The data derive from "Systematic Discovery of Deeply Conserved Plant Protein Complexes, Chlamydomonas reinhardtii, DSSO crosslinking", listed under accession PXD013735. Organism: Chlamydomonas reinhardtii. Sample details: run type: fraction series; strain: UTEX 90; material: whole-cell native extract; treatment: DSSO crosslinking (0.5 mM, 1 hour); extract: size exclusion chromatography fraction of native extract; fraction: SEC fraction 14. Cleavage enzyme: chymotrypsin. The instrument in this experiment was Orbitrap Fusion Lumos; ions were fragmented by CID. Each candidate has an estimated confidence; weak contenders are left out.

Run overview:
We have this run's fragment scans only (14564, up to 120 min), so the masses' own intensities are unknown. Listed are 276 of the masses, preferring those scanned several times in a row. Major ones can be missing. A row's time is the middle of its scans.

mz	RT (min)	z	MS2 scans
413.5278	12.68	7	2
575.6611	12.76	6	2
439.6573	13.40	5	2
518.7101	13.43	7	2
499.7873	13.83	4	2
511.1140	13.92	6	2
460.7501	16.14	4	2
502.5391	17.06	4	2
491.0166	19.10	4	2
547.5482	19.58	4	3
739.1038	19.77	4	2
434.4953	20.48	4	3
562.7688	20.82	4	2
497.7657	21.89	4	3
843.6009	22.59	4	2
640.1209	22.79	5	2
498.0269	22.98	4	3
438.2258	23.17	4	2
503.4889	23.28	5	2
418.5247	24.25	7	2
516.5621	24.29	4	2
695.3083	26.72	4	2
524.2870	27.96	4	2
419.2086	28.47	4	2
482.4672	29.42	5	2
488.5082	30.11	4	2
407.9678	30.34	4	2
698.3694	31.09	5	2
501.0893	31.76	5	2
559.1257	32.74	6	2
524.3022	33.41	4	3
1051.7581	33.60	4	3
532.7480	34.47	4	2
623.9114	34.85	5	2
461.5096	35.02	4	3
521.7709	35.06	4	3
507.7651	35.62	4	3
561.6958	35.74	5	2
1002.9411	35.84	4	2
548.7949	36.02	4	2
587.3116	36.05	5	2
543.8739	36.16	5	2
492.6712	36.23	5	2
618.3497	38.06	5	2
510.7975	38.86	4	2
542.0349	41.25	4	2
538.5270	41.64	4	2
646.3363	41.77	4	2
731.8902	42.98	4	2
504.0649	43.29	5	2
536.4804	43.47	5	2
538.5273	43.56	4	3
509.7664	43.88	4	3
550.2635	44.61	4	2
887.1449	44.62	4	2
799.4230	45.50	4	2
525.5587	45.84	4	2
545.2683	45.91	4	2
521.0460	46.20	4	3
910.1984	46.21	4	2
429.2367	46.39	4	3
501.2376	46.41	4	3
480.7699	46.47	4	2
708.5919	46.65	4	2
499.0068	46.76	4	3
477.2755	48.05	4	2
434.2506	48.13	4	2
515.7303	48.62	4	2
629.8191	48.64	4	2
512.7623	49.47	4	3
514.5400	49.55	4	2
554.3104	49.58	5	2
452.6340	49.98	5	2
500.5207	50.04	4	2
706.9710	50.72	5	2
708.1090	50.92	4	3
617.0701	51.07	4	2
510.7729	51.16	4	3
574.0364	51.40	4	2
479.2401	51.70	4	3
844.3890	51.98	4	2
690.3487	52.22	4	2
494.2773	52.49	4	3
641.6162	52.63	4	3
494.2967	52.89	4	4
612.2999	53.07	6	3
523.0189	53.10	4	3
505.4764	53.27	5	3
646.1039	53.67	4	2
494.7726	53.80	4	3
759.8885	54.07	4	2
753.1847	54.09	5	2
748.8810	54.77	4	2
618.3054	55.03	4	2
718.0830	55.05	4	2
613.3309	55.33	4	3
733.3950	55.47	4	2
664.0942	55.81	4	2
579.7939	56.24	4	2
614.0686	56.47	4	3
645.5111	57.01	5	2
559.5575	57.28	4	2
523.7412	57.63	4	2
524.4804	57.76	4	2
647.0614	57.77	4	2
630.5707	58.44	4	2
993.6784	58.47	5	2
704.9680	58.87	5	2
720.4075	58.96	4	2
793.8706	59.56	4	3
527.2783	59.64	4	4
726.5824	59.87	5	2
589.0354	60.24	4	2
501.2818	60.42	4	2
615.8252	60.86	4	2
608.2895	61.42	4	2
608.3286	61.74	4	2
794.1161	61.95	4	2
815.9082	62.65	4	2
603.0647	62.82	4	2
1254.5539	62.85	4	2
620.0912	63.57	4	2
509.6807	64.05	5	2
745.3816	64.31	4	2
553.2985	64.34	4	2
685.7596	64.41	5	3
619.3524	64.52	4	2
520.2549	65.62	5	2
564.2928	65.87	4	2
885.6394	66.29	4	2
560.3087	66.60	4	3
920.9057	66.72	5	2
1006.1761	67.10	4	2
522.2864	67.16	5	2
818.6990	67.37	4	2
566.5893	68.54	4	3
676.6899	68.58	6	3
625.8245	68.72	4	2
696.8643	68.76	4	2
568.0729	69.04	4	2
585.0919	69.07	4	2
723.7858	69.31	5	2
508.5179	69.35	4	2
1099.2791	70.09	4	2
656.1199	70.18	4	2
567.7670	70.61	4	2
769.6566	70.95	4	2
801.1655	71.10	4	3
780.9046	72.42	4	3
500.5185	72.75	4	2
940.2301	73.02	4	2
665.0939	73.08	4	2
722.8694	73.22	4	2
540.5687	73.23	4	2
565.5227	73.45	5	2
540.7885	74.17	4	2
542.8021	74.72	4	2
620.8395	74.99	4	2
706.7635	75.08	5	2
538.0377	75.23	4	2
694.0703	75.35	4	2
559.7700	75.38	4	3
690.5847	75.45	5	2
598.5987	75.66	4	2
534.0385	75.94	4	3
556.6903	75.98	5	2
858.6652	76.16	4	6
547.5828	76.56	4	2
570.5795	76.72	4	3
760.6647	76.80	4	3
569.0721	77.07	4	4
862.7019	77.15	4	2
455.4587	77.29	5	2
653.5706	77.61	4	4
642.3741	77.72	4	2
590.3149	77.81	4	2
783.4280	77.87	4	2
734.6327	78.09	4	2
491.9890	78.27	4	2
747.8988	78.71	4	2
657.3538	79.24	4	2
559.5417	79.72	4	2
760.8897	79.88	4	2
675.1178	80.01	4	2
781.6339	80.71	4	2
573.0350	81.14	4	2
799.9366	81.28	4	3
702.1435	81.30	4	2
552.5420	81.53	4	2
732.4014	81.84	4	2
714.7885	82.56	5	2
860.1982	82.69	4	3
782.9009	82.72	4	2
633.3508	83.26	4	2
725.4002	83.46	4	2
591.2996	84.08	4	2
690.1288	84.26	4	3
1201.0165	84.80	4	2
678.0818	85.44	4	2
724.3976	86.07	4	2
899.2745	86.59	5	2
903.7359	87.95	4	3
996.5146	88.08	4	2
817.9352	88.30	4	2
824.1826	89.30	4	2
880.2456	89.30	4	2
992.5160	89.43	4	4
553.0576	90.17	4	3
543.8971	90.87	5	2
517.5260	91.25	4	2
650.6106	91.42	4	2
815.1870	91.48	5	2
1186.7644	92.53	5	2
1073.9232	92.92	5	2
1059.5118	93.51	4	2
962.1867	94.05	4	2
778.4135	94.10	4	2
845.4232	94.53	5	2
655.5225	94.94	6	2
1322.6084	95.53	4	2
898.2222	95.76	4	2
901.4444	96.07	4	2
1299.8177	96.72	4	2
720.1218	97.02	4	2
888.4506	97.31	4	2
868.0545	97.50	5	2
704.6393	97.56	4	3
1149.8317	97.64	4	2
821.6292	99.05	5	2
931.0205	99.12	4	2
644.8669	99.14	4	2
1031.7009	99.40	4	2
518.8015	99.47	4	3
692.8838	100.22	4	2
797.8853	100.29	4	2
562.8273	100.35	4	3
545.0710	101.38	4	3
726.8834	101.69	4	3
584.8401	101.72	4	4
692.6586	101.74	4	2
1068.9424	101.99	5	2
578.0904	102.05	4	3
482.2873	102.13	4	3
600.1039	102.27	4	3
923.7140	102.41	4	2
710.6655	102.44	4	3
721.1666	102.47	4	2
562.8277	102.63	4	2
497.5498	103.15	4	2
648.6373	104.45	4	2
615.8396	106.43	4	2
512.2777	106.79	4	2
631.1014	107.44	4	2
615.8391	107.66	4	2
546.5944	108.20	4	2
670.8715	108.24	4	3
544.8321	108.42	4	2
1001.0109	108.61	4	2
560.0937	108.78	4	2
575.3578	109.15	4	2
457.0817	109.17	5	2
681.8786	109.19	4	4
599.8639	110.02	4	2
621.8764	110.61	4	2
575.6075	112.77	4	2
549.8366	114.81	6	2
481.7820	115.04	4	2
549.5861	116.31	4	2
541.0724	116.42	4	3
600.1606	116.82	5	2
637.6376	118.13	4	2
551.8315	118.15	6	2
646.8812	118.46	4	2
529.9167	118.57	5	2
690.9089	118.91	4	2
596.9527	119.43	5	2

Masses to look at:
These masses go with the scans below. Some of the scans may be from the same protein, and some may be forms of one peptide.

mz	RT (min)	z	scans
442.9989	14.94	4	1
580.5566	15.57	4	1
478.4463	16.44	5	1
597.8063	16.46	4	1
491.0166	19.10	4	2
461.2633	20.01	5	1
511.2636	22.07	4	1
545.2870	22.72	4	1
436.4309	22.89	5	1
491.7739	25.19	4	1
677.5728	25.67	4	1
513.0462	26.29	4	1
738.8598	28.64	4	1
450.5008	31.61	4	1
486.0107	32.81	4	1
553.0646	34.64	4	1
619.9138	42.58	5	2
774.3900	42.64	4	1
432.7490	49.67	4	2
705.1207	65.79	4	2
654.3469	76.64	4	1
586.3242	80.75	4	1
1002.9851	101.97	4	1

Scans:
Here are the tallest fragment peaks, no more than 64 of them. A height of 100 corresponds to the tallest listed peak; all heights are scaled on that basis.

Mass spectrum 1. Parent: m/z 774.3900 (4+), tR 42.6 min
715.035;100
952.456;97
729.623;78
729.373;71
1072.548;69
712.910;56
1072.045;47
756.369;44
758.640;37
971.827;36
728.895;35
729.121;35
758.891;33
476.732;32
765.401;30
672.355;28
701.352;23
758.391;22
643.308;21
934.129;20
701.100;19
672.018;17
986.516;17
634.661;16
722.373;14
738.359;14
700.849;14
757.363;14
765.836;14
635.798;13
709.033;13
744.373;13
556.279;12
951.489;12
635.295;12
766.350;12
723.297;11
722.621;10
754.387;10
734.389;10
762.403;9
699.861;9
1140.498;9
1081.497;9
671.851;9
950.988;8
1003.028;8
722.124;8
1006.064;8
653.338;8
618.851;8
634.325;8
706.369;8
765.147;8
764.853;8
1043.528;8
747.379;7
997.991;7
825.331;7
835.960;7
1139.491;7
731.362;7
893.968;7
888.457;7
Leading candidate: TEEERKAQKEISLKDDLEPAM(+15.99)RGEIY
How sure: 90%
Could also be: none
Protein: Uncharacterized protein (CHLRE_10g452450v5, A0A2K3DB95)
Annotated peaks: {"715.035": "b18 3+", "952.456": "y8", "1072.548": "b18 2+ iso1", "1072.045": "b18 2+", "758.640": "p-CH4SO 4+ iso1", "971.827": "b25 3+", "758.891": "p-CH4SO 4+ iso2", "476.732": "y8 2+", "672.355": "b17 3+ iso1", "758.391": "p-CH4SO 4+", "934.129": "b24 3+", "672.018": "b17 3+", "634.661": "b16 3+ iso1", "951.489": "b16 2+ iso1", "766.350": "y6-H2O", "1081.497": "y9", "671.851": "b11 2+", "950.988": "b16 2+", "634.325": "b16 3+", "706.369": "b12-H2O 2+", "747.379": "b19 3+", "997.991": "y17 2+", "835.960": "b14 2+", "888.457": "y8-CH4SO"}

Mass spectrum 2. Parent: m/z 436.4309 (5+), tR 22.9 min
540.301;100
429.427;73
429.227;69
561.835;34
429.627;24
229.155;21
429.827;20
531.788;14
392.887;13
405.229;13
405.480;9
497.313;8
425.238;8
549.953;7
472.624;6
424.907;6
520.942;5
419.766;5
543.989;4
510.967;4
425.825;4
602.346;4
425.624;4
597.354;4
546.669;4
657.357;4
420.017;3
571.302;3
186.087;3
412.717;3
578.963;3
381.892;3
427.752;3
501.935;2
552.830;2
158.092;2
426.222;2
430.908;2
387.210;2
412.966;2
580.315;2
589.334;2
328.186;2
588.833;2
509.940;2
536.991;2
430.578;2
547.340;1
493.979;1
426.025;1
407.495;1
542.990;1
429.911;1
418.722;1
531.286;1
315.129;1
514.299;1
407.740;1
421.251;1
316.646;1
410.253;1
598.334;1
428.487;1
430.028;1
Leading candidate: SRLSSSGPKAEELPRSRSSF
How sure: 90%
Could also be: none
Protein: NAD-dependent epimerase/dehydratase domain-containing protein (CHLRE_10g440050v5, A8IIK4)
Annotated peaks: {"549.953": "y15 3+", "520.942": "y14 3+", "578.963": "y16 3+", "501.935": "y13 3+", "418.722": "y7 2+", "531.286": "b5"}

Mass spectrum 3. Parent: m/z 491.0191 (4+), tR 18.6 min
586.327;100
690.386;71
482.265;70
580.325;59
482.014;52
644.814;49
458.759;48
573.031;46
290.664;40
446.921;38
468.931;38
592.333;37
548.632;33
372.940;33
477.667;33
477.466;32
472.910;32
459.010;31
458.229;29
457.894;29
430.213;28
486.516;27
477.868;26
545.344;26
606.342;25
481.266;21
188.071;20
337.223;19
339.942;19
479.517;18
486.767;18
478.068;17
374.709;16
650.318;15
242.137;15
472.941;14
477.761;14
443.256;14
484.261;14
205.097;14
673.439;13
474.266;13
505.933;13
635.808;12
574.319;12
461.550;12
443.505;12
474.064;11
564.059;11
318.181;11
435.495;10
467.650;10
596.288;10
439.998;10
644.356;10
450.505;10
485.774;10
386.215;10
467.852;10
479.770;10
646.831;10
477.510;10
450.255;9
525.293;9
Leading candidate: ERAAREAKSSSDKVKLW
How sure: 90%
Could also be: none
Protein: Uncharacterized protein (CHLRE_01g001100v5, A0A2K3E4N7)
Annotated peaks: {"586.327": "b16 3+", "580.325": "y10-H2O 2+", "644.814": "b12 2+", "458.759": "y16 4+", "548.632": "b15 3+", "472.910": "b13 3+", "459.010": "y16 4+ iso1", "430.213": "b12 3+", "486.516": "p-H2O 4+", "545.344": "y4", "337.223": "y5 2+", "486.767": "p-NH3 4+", "205.097": "y1", "673.439": "y5", "505.933": "b14 3+", "635.808": "b12-H2O 2+", "318.181": "y2"}

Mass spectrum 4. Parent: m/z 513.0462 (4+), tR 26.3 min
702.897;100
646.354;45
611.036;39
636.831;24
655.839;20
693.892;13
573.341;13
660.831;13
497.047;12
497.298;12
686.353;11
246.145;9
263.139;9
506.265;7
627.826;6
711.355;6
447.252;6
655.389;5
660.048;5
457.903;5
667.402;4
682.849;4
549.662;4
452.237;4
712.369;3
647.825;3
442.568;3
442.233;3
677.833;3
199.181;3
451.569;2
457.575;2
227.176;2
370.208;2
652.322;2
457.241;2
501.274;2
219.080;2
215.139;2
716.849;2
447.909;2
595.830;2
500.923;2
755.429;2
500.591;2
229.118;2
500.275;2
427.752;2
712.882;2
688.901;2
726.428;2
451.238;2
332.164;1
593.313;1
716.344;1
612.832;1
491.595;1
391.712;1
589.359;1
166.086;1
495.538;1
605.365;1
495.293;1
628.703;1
Leading candidate: AM(+15.99)IAGQKGVVTRSKKAIAGF
How sure: 90%
Could also be: none
Protein: Large ribosomal subunit protein uL5c (rpl5, Q8HTL1)
Annotated peaks: {"611.036": "y18 3+", "573.341": "y17 3+", "497.047": "p-CH4SO 4+", "497.298": "p-CH4SO 4+ iso1", "660.048": "y19 3+", "667.402": "y13 2+", "549.662": "y16 3+", "219.080": "b2", "332.164": "b3", "589.359": "y11 2+", "166.086": "y1", "628.703": "b19 3+"}

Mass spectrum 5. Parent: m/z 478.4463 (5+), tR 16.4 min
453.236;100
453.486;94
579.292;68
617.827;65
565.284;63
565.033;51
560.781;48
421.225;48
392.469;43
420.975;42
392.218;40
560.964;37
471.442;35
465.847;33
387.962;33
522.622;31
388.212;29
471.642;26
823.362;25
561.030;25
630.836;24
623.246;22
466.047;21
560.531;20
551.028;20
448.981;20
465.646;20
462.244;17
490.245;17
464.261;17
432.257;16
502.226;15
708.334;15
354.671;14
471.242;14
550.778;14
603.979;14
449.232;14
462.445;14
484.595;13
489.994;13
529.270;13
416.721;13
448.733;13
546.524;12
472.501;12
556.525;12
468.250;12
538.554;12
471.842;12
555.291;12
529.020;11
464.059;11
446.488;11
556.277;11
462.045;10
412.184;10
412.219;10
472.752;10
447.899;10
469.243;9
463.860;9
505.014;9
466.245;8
Leading candidate: RTDEIRRSKPTPQDEM(+15.99)RSGL
How sure: 90%
Could also be: none
Protein: Phosphoenolpyruvate carboxylase 1 (Ppc1, P81831)
Annotated peaks: {"579.292": "y5", "560.964": "b14 3+", "465.847": "p-CH4SO 5+ iso1", "522.622": "b13 3+", "823.362": "y7", "466.047": "p-CH4SO 5+ iso2", "465.646": "p-CH4SO 5+", "464.261": "b7 2+", "432.257": "y4", "502.226": "b4", "708.334": "y6", "354.671": "y6 2+", "603.979": "b15 3+", "412.184": "y7 2+", "466.245": "p-CH4SO 5+ iso3"}

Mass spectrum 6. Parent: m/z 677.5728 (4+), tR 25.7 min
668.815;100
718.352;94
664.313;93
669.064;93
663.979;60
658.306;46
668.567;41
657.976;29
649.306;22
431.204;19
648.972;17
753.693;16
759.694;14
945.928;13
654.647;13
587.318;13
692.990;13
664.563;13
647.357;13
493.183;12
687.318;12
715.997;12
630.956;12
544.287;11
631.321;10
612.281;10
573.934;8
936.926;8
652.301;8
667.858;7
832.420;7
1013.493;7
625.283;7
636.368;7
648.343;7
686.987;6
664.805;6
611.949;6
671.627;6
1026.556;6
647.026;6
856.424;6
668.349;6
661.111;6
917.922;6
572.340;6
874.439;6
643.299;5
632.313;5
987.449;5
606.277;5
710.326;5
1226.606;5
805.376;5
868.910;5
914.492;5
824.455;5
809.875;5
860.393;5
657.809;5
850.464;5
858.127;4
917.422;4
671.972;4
Leading candidate: QC(+57.02)QKGSGRPVM(+15.99)TSANTNGVSSIHQF
How sure: 90%
Could also be: none
Protein: Uncharacterized protein (CHLRE_10g463350v5, A8I1E4)
Annotated peaks: {"718.352": "y6", "664.313": "b19 3+ iso1", "663.979": "b19 3+", "431.204": "y3", "759.694": "b22 3+", "945.928": "b18 2+", "692.990": "b20 3+", "630.956": "b18 3+", "544.287": "y4", "631.321": "y5", "612.281": "b17 3+ iso1", "573.934": "b16 3+", "936.926": "b18-H2O 2+", "611.949": "b17 3+", "856.424": "y8-H2O", "917.922": "b17 2+ iso1", "874.439": "y8", "809.875": "b15 2+", "860.393": "b16 2+", "917.422": "b17 2+"}

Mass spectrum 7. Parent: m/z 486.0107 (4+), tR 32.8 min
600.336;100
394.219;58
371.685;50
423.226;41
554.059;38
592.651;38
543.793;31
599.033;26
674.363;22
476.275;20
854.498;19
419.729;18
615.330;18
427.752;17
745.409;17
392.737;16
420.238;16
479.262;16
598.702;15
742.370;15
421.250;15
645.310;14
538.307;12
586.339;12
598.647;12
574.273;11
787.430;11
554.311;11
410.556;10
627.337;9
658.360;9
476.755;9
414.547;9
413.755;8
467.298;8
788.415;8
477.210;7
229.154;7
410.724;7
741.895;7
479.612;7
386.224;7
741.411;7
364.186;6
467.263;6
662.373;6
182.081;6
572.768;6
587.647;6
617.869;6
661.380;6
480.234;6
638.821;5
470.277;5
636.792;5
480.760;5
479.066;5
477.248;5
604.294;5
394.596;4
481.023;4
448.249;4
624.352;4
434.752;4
Leading candidate: RQFLEARGGALPADRHF
How sure: 99%
Could also be: none
Protein: Uncharacterized protein (CHLRE_10g452450v5, A0A2K3DB95)
Annotated peaks: {"600.336": "b11 2+", "371.685": "y6 2+", "423.226": "y12 3+", "592.651": "b16 3+", "543.793": "b10 2+", "674.363": "b5", "742.370": "y6", "645.310": "y5", "574.273": "y4", "741.895": "b14 2+", "480.234": "internal ADRH"}

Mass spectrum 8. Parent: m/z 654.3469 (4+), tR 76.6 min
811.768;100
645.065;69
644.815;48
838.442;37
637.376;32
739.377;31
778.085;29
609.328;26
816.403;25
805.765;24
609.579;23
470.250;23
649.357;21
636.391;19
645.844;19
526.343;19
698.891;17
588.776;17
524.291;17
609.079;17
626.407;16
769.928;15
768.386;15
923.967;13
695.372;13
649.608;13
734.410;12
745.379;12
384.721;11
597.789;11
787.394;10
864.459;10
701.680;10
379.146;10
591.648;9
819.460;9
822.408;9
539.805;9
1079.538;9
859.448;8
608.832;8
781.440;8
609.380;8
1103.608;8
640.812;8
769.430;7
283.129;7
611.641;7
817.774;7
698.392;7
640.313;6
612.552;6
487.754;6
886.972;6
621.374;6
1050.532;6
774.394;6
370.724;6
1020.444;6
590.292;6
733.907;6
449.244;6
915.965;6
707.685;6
Leading candidate: ATRTQPIEGLTAHLADPFGKNITY
How sure: 90%
Could also be: none
Protein: Chlorophyll a-b binding protein, chloroplastic (Q8S567)
Annotated peaks: {"811.768": "b23 3+", "838.442": "b16 2+", "778.085": "b22 3+", "470.250": "y8 2+", "923.967": "y17 2+", "695.372": "y6", "384.721": "b7 2+", "591.648": "b17 3+", "859.448": "y16 2+", "283.129": "y2", "886.972": "b17 2+", "774.394": "y14 2+", "449.244": "b8 2+"}

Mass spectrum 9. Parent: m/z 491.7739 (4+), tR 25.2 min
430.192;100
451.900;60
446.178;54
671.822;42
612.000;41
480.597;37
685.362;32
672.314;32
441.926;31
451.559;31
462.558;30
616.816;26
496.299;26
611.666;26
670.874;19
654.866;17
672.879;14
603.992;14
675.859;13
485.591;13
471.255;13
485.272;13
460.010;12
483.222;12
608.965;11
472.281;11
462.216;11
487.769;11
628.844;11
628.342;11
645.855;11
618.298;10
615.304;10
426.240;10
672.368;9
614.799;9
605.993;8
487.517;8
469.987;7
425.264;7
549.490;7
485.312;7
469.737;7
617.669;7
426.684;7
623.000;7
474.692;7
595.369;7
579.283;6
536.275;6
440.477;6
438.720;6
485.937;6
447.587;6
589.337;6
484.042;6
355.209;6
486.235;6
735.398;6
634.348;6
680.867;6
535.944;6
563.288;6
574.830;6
Leading candidate: GAANKGVVTRETANVARHL
How sure: 90%
Could also be: none
Protein: Uncharacterized protein (CHLRE_01g001100v5, A0A2K3E4N7)
Annotated peaks: {"612.000": "b18 3+ iso1", "685.362": "b14 2+", "496.299": "y4", "611.666": "b18 3+", "487.769": "p-NH3 4+ iso1", "628.844": "b13 2+ iso1", "628.342": "b13 2+", "487.517": "p-NH3 4+", "425.264": "y3", "595.369": "y5", "355.209": "y6 2+", "634.348": "y11 2+"}

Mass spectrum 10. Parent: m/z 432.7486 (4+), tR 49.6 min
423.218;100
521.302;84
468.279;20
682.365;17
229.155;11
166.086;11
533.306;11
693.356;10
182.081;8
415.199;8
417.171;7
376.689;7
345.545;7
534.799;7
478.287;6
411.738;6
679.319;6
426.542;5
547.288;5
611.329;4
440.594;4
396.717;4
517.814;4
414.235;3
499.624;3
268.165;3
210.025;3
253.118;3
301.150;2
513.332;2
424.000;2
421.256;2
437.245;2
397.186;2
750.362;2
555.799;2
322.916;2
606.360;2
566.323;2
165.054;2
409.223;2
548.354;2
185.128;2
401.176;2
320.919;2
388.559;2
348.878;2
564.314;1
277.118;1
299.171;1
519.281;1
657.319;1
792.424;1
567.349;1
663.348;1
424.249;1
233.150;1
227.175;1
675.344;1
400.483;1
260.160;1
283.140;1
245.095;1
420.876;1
Leading candidate: RQQRPGVLVERLEF via the M+1 peak
How sure: 99%
Could also be: none
Protein: Bms1-type G domain-containing protein (CHLRE_16g673700v5, A0A2K3CVJ5)
Annotated peaks: {"521.302": "b13 3+", "468.279": "b8 2+", "166.086": "y1", "693.356": "y5", "345.545": "b9 3+", "478.287": "b12 3+", "411.738": "b7 2+", "547.288": "y4-NH3", "440.594": "b11 3+", "396.717": "y6 2+", "517.814": "b9 2+", "388.559": "b10 3+", "564.314": "y4", "277.118": "y2-H2O", "792.424": "y6", "675.344": "y5-H2O"}

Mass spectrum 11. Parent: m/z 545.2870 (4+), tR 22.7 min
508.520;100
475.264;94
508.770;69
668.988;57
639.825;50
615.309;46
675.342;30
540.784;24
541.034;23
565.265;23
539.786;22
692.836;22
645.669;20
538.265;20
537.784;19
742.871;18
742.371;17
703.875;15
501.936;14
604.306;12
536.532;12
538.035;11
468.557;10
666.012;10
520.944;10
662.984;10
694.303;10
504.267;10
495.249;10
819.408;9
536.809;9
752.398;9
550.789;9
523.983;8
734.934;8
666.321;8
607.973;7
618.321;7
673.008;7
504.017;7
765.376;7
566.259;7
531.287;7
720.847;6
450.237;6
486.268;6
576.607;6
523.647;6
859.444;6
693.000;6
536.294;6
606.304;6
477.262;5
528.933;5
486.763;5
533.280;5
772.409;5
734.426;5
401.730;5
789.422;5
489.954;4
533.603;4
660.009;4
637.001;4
The same neutral mass as scan 2, at another charge and at about the same time. Shared peaks include that scan's b5, y13 3+ and y14 3+.
Leading candidate: SRLSSSGPKAEELPRSRSSF
How sure: 99%
Could also be: none
Protein: NAD-dependent epimerase/dehydratase domain-containing protein (CHLRE_10g440050v5, A8IIK4)
Annotated peaks: {"475.264": "y8 2+", "639.825": "y11 2+", "615.309": "b12 2+", "675.342": "b7", "540.784": "p-H2O 4+", "541.034": "p-NH3 4+", "539.786": "y9 2+", "645.669": "y18 3+", "703.875": "y12 2+", "501.936": "y13 3+", "604.306": "y10 2+", "520.944": "y14 3+", "819.408": "y7-NH3", "752.398": "y13 2+", "550.789": "b11 2+", "607.973": "y17 3+", "618.321": "b6", "566.259": "y5-NH3", "531.287": "b5", "486.268": "b10 2+", "606.304": "b12-H2O 2+", "477.262": "b10-H2O 2+", "789.422": "b15-H2O 2+"}

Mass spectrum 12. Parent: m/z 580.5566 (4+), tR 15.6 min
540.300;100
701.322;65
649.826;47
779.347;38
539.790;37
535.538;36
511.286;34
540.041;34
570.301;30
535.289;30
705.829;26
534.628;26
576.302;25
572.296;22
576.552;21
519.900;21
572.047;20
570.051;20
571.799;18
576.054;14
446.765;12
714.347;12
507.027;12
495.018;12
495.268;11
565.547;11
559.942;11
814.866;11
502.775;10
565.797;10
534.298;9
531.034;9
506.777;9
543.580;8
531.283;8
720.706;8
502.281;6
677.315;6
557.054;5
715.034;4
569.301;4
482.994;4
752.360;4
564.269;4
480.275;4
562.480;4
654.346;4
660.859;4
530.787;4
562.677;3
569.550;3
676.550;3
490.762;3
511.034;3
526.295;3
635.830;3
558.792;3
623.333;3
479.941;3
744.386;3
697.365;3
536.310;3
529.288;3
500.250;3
Leading candidate: AAAESRDAARVAEERKRRNY
How sure: 90%
Could also be: none
Protein: Phosphoenolpyruvate carboxylase 1 (Ppc1, P81831)
Annotated peaks: {"540.300": "y13 3+", "701.322": "b7", "649.826": "b13 2+", "511.286": "y7 2+", "705.829": "b14-NH3 2+", "576.302": "p-NH3 4+", "576.552": "p-NH3 4+ iso1", "576.054": "p-H2O 4+", "446.765": "y6 2+", "714.347": "b14 2+", "502.775": "y7-NH3 2+", "502.281": "y7-H2O 2+", "660.859": "y10 2+", "623.333": "b17 3+", "500.250": "b10 2+"}

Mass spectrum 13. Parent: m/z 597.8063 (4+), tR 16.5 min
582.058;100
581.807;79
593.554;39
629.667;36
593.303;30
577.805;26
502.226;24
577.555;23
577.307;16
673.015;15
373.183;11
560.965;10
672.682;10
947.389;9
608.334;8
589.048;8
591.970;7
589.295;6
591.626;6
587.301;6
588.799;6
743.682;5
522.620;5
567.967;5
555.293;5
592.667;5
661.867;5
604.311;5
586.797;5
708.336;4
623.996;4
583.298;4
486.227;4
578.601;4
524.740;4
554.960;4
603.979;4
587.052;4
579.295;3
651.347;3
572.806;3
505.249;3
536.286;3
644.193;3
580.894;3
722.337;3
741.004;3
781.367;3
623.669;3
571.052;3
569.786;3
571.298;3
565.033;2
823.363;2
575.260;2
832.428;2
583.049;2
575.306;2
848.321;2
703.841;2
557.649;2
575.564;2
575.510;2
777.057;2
The same neutral mass as scan 5, at another charge and at about the same time. Shared peaks include scan 5's b4, b13 3+, b14 3+, b15 3+, y5, y6 and y7.
Leading candidate: RTDEIRRSKPTPQDEM(+15.99)RSGL
How sure: 90%
Could also be: none
Protein: Phosphoenolpyruvate carboxylase 1 (Ppc1, P81831)
Annotated peaks: {"582.058": "p-CH4SO 4+ iso1", "581.807": "p-CH4SO 4+", "593.554": "p-NH3 4+", "629.667": "y16 3+", "593.303": "p-H2O 4+", "502.226": "b4", "673.015": "y17 3+ iso1", "373.183": "b3", "560.965": "b14 3+", "672.682": "y17 3+", "591.970": "y15 3+", "522.620": "b13 3+", "661.867": "b11-H2O 2+", "604.311": "b15 3+ iso1", "708.336": "y6", "524.740": "y9 2+", "603.979": "b15 3+", "579.295": "y5", "823.363": "y7", "575.260": "y10 2+", "832.428": "b14-NH3 2+"}

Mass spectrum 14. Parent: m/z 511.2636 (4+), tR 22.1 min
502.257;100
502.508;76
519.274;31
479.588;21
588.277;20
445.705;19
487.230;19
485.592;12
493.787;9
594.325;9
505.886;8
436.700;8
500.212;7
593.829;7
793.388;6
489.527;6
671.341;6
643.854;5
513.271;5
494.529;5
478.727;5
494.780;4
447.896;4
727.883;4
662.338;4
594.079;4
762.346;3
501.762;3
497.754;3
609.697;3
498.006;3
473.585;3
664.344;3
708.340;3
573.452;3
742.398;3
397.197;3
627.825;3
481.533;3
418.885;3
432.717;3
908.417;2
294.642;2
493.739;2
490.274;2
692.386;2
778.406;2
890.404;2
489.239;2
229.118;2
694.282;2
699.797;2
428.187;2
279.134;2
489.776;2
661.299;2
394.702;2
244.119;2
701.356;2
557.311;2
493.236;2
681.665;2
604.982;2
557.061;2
Leading candidate: ESGSGAGKKAAPAAASLTPAHY
How sure: 60%
Could also be: none
Protein: Uncharacterized protein (CHLRE_01g001100v5, A0A2K3E4N7), if the peptide is right
Annotated peaks: {"519.274": "b18 3+", "588.277": "y5", "487.230": "y4", "485.592": "b17 3+", "671.341": "b16 2+", "447.896": "b16 3+", "727.883": "b17 2+", "662.338": "b16-H2O 2+", "627.825": "b15 2+", "418.885": "b15 3+", "294.642": "y5 2+", "778.406": "b18 2+", "394.702": "y7 2+", "244.119": "y4 2+", "701.356": "y6"}

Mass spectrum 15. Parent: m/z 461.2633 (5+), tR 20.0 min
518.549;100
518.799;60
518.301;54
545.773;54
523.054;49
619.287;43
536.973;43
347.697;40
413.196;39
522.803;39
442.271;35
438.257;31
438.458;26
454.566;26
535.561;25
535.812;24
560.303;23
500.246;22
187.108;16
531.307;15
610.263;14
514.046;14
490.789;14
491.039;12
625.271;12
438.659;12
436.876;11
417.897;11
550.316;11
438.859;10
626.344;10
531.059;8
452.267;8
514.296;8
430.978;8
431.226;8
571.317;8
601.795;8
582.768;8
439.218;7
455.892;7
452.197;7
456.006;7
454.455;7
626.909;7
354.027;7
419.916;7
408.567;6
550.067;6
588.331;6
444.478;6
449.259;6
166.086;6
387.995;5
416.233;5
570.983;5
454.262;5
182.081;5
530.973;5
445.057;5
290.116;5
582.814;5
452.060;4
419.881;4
Leading candidate: DVQTKKVNTLIRPDGQKKAY
How sure: 60%
Could also be: none
Protein: Large ribosomal subunit protein uL23c (CHLRE_06g282500v5, A8J239), if the peptide is right
Annotated peaks: {"536.973": "b14 3+", "347.697": "y6 2+", "438.257": "y19 5+", "438.458": "y19 5+ iso1", "187.108": "a2", "438.659": "y19 5+ iso2", "438.859": "y19 5+ iso3", "588.331": "y10 2+", "182.081": "y1"}

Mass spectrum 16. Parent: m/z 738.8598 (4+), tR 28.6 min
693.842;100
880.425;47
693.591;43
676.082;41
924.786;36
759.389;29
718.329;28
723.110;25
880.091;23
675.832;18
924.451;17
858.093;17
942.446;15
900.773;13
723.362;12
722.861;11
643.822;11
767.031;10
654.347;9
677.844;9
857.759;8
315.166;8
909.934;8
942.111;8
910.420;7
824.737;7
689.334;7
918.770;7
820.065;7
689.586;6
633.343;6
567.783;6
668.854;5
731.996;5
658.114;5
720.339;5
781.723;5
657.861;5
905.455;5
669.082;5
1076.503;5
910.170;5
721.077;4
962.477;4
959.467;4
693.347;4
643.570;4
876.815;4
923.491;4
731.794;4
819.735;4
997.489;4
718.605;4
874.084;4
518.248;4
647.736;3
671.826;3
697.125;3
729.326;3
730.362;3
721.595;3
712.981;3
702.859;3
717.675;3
Leading candidate: KADPIEPM(+15.99)HVEGDARKSTAGHVEVEAY
How sure: 90%
Could also be: none
Protein: NAD-dependent epimerase/dehydratase domain-containing protein (CHLRE_10g440050v5, A8IIK4)
Annotated peaks: {"880.425": "b8-H2O", "924.786": "b26 3+ iso1", "759.389": "y14 2+", "718.329": "b13 2+", "723.110": "p-CH4SO 4+ iso1", "880.091": "y24 3+", "924.451": "b26 3+", "858.093": "b24 3+ iso1", "942.446": "y26 3+ iso1", "900.773": "b25 3+", "723.362": "p-CH4SO 4+ iso2", "722.861": "p-CH4SO 4+", "767.031": "y21 3+", "654.347": "b6", "857.759": "b24 3+", "315.166": "b3", "909.934": "y17 2+", "942.111": "y26 3+", "824.737": "b23 3+", "567.783": "b10 2+", "781.723": "b22 3+", "959.467": "y18 2+", "518.248": "b9 2+"}

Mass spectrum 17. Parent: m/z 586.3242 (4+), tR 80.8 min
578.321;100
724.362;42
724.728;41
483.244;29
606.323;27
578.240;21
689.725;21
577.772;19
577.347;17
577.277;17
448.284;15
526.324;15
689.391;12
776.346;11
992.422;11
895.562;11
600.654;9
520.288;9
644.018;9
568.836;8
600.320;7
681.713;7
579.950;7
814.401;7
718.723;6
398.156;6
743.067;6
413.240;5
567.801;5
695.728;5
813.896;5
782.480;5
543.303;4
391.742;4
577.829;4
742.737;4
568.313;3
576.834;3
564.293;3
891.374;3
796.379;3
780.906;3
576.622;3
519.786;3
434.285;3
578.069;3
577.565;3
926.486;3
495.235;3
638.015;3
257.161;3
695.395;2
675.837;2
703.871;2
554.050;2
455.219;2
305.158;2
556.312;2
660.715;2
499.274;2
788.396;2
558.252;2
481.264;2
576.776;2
Leading candidate: GIELIGAKLPSIDRAEDRELF
How sure: 90%
Could also be: none
Protein: Carbamoyl phosphate synthase arginine-specific large chain, chloroplastic (CHLRE_08g358580v5, A0A2K3DGA4)
Annotated peaks: {"724.362": "y12 2+", "724.728": "y19 3+", "483.244": "y12 3+", "606.323": "y16 3+", "448.284": "b9 2+", "526.324": "b5", "895.562": "b9", "644.018": "y17 3+", "681.713": "y18 3+", "413.240": "b4", "782.480": "b8", "391.742": "b8 2+", "780.906": "y13 2+", "257.161": "internal GAK", "675.837": "y11 2+"}

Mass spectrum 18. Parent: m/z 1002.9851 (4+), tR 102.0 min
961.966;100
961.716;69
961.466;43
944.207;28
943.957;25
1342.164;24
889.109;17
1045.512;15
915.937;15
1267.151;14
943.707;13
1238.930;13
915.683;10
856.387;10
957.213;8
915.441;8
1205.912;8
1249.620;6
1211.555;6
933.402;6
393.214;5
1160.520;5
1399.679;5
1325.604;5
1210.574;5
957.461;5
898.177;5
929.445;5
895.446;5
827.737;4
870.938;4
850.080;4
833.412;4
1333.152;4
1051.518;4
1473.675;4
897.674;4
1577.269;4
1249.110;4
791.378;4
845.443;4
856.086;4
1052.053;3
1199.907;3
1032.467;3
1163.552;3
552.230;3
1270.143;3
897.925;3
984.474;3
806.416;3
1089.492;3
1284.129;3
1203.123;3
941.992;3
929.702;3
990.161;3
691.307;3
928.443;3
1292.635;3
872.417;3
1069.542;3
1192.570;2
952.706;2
Leading candidate: ALPGGFVDAGEGLDVAAARELQEETSVDPASVSM(+15.99)TQVGAF via the M+1 peak
How sure: 60%
Could also be: none
Protein: Uncharacterized protein (CHLRE_03g189500v5, A8IRT8), if the peptide is right
Annotated peaks: {"1342.164": "b27 2+", "856.387": "y8", "1249.620": "b25 2+ iso1", "393.214": "y4", "1399.679": "b28 2+", "1325.604": "y13", "1210.574": "y12", "1333.152": "b27-H2O 2+", "1249.110": "b25 2+", "1284.129": "b26-NH3 2+", "1292.635": "b26 2+", "1069.542": "b22 2+", "1192.570": "y12-H2O"}

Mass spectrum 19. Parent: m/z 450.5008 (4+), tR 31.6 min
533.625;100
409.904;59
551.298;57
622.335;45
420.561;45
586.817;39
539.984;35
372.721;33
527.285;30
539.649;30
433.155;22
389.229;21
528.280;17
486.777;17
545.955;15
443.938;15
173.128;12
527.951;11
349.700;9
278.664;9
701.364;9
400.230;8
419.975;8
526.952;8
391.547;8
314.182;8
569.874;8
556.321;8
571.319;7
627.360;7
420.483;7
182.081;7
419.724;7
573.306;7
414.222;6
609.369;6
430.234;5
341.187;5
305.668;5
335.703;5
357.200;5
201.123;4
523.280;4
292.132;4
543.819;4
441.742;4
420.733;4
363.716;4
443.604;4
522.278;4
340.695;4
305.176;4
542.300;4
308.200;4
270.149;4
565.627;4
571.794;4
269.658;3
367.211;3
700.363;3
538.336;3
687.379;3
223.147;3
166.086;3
Leading candidate: SLRAQAAEIDEKRQAL
How sure: 99%
Could also be: none
Protein: Uncharacterized protein (CHLRE_01g001100v5, A0A2K3E4N7)
Annotated peaks: {"533.625": "y14 3+", "551.298": "y9 2+", "622.335": "y11 2+", "586.817": "y10 2+", "372.721": "y6 2+", "528.280": "b10 2+", "486.777": "y8 2+", "173.128": "a2", "349.700": "b7 2+", "278.664": "b5 2+", "391.547": "y10 3+", "314.182": "b6 2+", "556.321": "b5", "571.319": "y15 3+", "627.360": "b6", "414.222": "b8 2+", "430.234": "y7 2+", "341.187": "b7-NH3 2+", "305.668": "b6-NH3 2+", "201.123": "b2", "363.716": "y6-H2O 2+", "340.695": "b7-H2O 2+", "305.176": "b6-H2O 2+", "542.300": "internal EKRQ", "308.200": "y5 2+", "270.149": "b5-NH3 2+", "269.658": "b5-H2O 2+"}

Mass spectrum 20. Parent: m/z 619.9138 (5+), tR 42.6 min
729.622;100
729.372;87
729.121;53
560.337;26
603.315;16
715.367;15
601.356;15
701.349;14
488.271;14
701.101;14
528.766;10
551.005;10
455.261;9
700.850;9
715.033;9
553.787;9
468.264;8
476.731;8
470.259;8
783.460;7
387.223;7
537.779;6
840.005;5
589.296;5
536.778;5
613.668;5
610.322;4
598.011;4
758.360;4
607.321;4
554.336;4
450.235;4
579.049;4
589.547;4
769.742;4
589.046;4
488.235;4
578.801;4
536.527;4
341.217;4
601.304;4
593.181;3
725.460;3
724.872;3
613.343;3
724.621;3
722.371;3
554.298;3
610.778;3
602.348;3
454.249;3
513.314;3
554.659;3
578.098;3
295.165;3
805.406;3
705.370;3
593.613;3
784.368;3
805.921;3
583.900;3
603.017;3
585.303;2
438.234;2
Leading candidate: no reliable match

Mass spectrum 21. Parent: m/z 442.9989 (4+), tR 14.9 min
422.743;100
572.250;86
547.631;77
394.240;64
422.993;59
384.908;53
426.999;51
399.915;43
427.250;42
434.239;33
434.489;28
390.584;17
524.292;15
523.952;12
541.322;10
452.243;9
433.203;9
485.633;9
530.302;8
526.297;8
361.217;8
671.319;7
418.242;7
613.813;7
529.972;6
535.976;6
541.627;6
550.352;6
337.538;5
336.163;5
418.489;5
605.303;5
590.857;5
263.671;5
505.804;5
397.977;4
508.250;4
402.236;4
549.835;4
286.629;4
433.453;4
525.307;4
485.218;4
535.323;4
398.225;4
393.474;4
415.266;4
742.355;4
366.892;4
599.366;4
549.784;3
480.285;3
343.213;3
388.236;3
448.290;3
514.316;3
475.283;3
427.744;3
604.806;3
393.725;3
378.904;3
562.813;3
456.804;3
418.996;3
Leading candidate: KASKKQIKDAVSRM(+15.99)Y
How sure: 99%
Could also be: none
Protein: Large ribosomal subunit protein uL23c (CHLRE_06g282500v5, A8J239)
Annotated peaks: {"572.250": "y4", "547.631": "y14 3+", "426.999": "p-CH4SO 4+", "399.915": "b11 3+", "427.250": "p-CH4SO 4+ iso1", "523.952": "y13 3+", "541.322": "b10-NH3 2+", "452.243": "y11 3+", "530.302": "b14 3+ iso1", "671.319": "y5", "613.813": "y10 2+", "529.972": "b14 3+", "336.163": "y5 2+", "605.303": "y10-NH3 2+", "590.857": "b11-NH3 2+", "263.671": "b5-NH3 2+", "505.804": "b9-NH3 2+", "508.250": "y4-CH4SO", "549.835": "b10 2+", "286.629": "y4 2+", "485.218": "y3", "415.266": "b4", "742.355": "y6", "366.892": "b10 3+", "599.366": "b11 2+", "549.784": "y9 2+", "343.213": "b9 3+", "448.290": "b8-NH3 2+", "514.316": "b9 2+", "604.806": "y10-H2O 2+", "456.804": "b8 2+"}

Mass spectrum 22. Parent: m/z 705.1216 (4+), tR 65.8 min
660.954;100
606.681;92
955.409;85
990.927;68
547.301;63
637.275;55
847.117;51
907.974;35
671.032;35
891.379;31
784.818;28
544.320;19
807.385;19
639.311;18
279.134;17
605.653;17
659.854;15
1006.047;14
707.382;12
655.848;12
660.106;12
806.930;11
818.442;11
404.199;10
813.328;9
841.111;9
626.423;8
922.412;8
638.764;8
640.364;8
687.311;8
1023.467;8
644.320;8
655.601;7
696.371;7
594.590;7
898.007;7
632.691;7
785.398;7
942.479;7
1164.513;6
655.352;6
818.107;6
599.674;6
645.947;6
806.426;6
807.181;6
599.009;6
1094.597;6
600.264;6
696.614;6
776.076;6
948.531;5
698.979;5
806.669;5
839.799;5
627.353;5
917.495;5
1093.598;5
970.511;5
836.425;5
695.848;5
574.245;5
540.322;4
Leading candidate: RDLLVGKDDLTKAAANITDPTDKSPY
How sure: 60%
Could also be: none
Protein: Uncharacterized protein (CHLRE_06g283800v5, A0A2K3DPU1), if the peptide is right
Annotated peaks: {"847.117": "b24 3+", "671.032": "b19 3+", "807.385": "y7", "279.134": "y2", "1006.047": "b19 2+", "818.442": "b23 3+ iso1", "404.199": "y7 2+", "922.412": "y8", "1023.467": "y9", "898.007": "b17 2+", "632.691": "b18 3+", "818.107": "b23 3+", "599.009": "b17 3+", "948.531": "b18 2+"}

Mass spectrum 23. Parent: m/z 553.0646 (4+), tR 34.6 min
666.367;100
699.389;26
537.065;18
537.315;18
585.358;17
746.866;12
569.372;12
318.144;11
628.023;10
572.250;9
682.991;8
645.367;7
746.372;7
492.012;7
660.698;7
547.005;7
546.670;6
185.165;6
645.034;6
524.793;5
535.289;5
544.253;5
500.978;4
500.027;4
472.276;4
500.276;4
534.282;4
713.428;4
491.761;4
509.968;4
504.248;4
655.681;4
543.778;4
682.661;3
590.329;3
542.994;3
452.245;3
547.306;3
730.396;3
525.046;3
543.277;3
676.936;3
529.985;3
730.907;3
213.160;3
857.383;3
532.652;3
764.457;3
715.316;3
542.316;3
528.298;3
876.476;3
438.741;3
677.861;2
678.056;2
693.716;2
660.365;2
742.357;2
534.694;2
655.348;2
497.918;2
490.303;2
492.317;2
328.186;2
Compared with scan 21, this peptide measures about 440.26 Da heavier. Recurring here: scan 21's y4, y6 and y11 3+. Moved by the same mass, divided by the ion's charge: that scan's b8 2+ to 676.936 (b12 2+ here), b11 3+ to 546.670 (b15 3+ here).
Leading candidate: IVDLKASKKQIKDAVSRM(+15.99)Y
How sure: 99%
Could also be: none
Protein: Large ribosomal subunit protein uL23c (CHLRE_06g282500v5, A8J239)
Annotated peaks: {"666.367": "y17 3+", "699.389": "y18 3+", "537.065": "p-CH4SO 4+", "537.315": "p-CH4SO 4+ iso1", "569.372": "b5", "628.023": "y16 3+", "572.250": "y4", "547.005": "b15 3+ iso1", "546.670": "b15 3+", "185.165": "a2", "524.793": "y18 4+", "500.027": "y17 4+", "500.276": "y17 4+ iso1", "590.329": "y15 3+", "452.245": "y11 3+", "525.046": "y18 4+ iso1", "676.936": "b12 2+", "213.160": "b2", "857.383": "y7", "876.476": "y15-NH3 2+", "677.861": "y11 2+", "742.357": "y6", "492.317": "b9 2+", "328.186": "b3"}

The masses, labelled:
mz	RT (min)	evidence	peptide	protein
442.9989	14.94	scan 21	KASKKQIKDAVSRM(+15.99)Y	Large ribosomal subunit protein uL23c (A8J239)
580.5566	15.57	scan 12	AAAESRDAARVAEERKRRNY	Ppc1
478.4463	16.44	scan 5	RTDEIRRSKPTPQDEM(+15.99)RSGL	Ppc1
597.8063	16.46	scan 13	RTDEIRRSKPTPQDEM(+15.99)RSGL	Ppc1
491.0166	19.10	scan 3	ERAAREAKSSSDKVKLW	Uncharacterized protein (A0A2K3E4N7)
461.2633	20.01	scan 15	DVQTKKVNTLIRPDGQKKAY (uncertain)	Large ribosomal subunit protein uL23c (A8J239), if the peptide is right
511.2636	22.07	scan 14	ESGSGAGKKAAPAAASLTPAHY (uncertain)	Uncharacterized protein (A0A2K3E4N7), if the peptide is right
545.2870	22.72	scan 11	SRLSSSGPKAEELPRSRSSF	NAD-dependent epimerase/dehydratase domain-containing protein (A8IIK4)
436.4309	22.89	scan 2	SRLSSSGPKAEELPRSRSSF	NAD-dependent epimerase/dehydratase domain-containing protein (A8IIK4)
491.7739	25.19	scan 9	GAANKGVVTRETANVARHL	Uncharacterized protein (A0A2K3E4N7)
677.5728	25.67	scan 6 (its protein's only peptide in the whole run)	QC(+57.02)QKGSGRPVM(+15.99)TSANTNGVSSIHQF	Uncharacterized protein (A8I1E4) (rests on one peptide)
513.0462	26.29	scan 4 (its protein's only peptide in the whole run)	AM(+15.99)IAGQKGVVTRSKKAIAGF	rpl5 (rests on one peptide)
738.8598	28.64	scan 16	KADPIEPM(+15.99)HVEGDARKSTAGHVEVEAY	NAD-dependent epimerase/dehydratase domain-containing protein (A8IIK4)
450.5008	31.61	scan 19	SLRAQAAEIDEKRQAL	Uncharacterized protein (A0A2K3E4N7)
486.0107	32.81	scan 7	RQFLEARGGALPADRHF	Uncharacterized protein (A0A2K3DB95)
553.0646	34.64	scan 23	IVDLKASKKQIKDAVSRM(+15.99)Y	Large ribosomal subunit protein uL23c (A8J239)
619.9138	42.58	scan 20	not assigned	-
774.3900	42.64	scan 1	TEEERKAQKEISLKDDLEPAM(+15.99)RGEIY	Uncharacterized protein (A0A2K3DB95)
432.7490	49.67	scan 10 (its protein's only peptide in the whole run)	RQQRPGVLVERLEF via the M+1 peak	Bms1-type G domain-containing protein (A0A2K3CVJ5) (rests on one peptide)
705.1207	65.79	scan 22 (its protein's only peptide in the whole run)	RDLLVGKDDLTKAAANITDPTDKSPY (uncertain)	Uncharacterized protein (A0A2K3DPU1), if the peptide is right (rests on one peptide)
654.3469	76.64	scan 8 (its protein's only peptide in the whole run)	ATRTQPIEGLTAHLADPFGKNITY	Chlorophyll a-b binding protein, chloroplastic (Q8S567) (rests on one peptide)
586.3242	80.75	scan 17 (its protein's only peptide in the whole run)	GIELIGAKLPSIDRAEDRELF	Carbamoyl phosphate synthase arginine-specific large chain, chloroplastic (A0A2K3DGA4) (rests on one peptide)
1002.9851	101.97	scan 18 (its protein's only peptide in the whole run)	ALPGGFVDAGEGLDVAAARELQEETSVDPASVSM(+15.99)TQVGAF via the M+1 peak (uncertain)	Uncharacterized protein (A8IRT8), if the peptide is right (rests on one peptide)

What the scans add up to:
- Scans 1 and 7: 2 peptides of Uncharacterized protein (CHLRE_10g452450v5, A0A2K3DB95). These scans cover residues 300-316 and 717-742 of its 1046 residues.
- Scans 2, 11 and 16: 2 peptides of NAD-dependent epimerase/dehydratase domain-containing protein (CHLRE_10g440050v5, A8IIK4). These scans cover residues 145-171 and 369-388 of its 439 residues.
- Scans 3, 9 and 19: 3 peptides of Uncharacterized protein (CHLRE_01g001100v5, A0A2K3E4N7). These scans cover residues 73-89, 238-256 and 352-367 of its 681 residues. Scan 14 may belong here too.
- Scans 5, 12 and 13: 2 peptides of Phosphoenolpyruvate carboxylase 1 (Ppc1, P81831). These scans cover residues 213-232 and 333-352 of its 974 residues.
- Scans 21 and 23: 2 peptides of Large ribosomal subunit protein uL23c (CHLRE_06g282500v5, A8J239). These scans cover residues 90-108 of its 147 residues. Scan 15 may belong here too.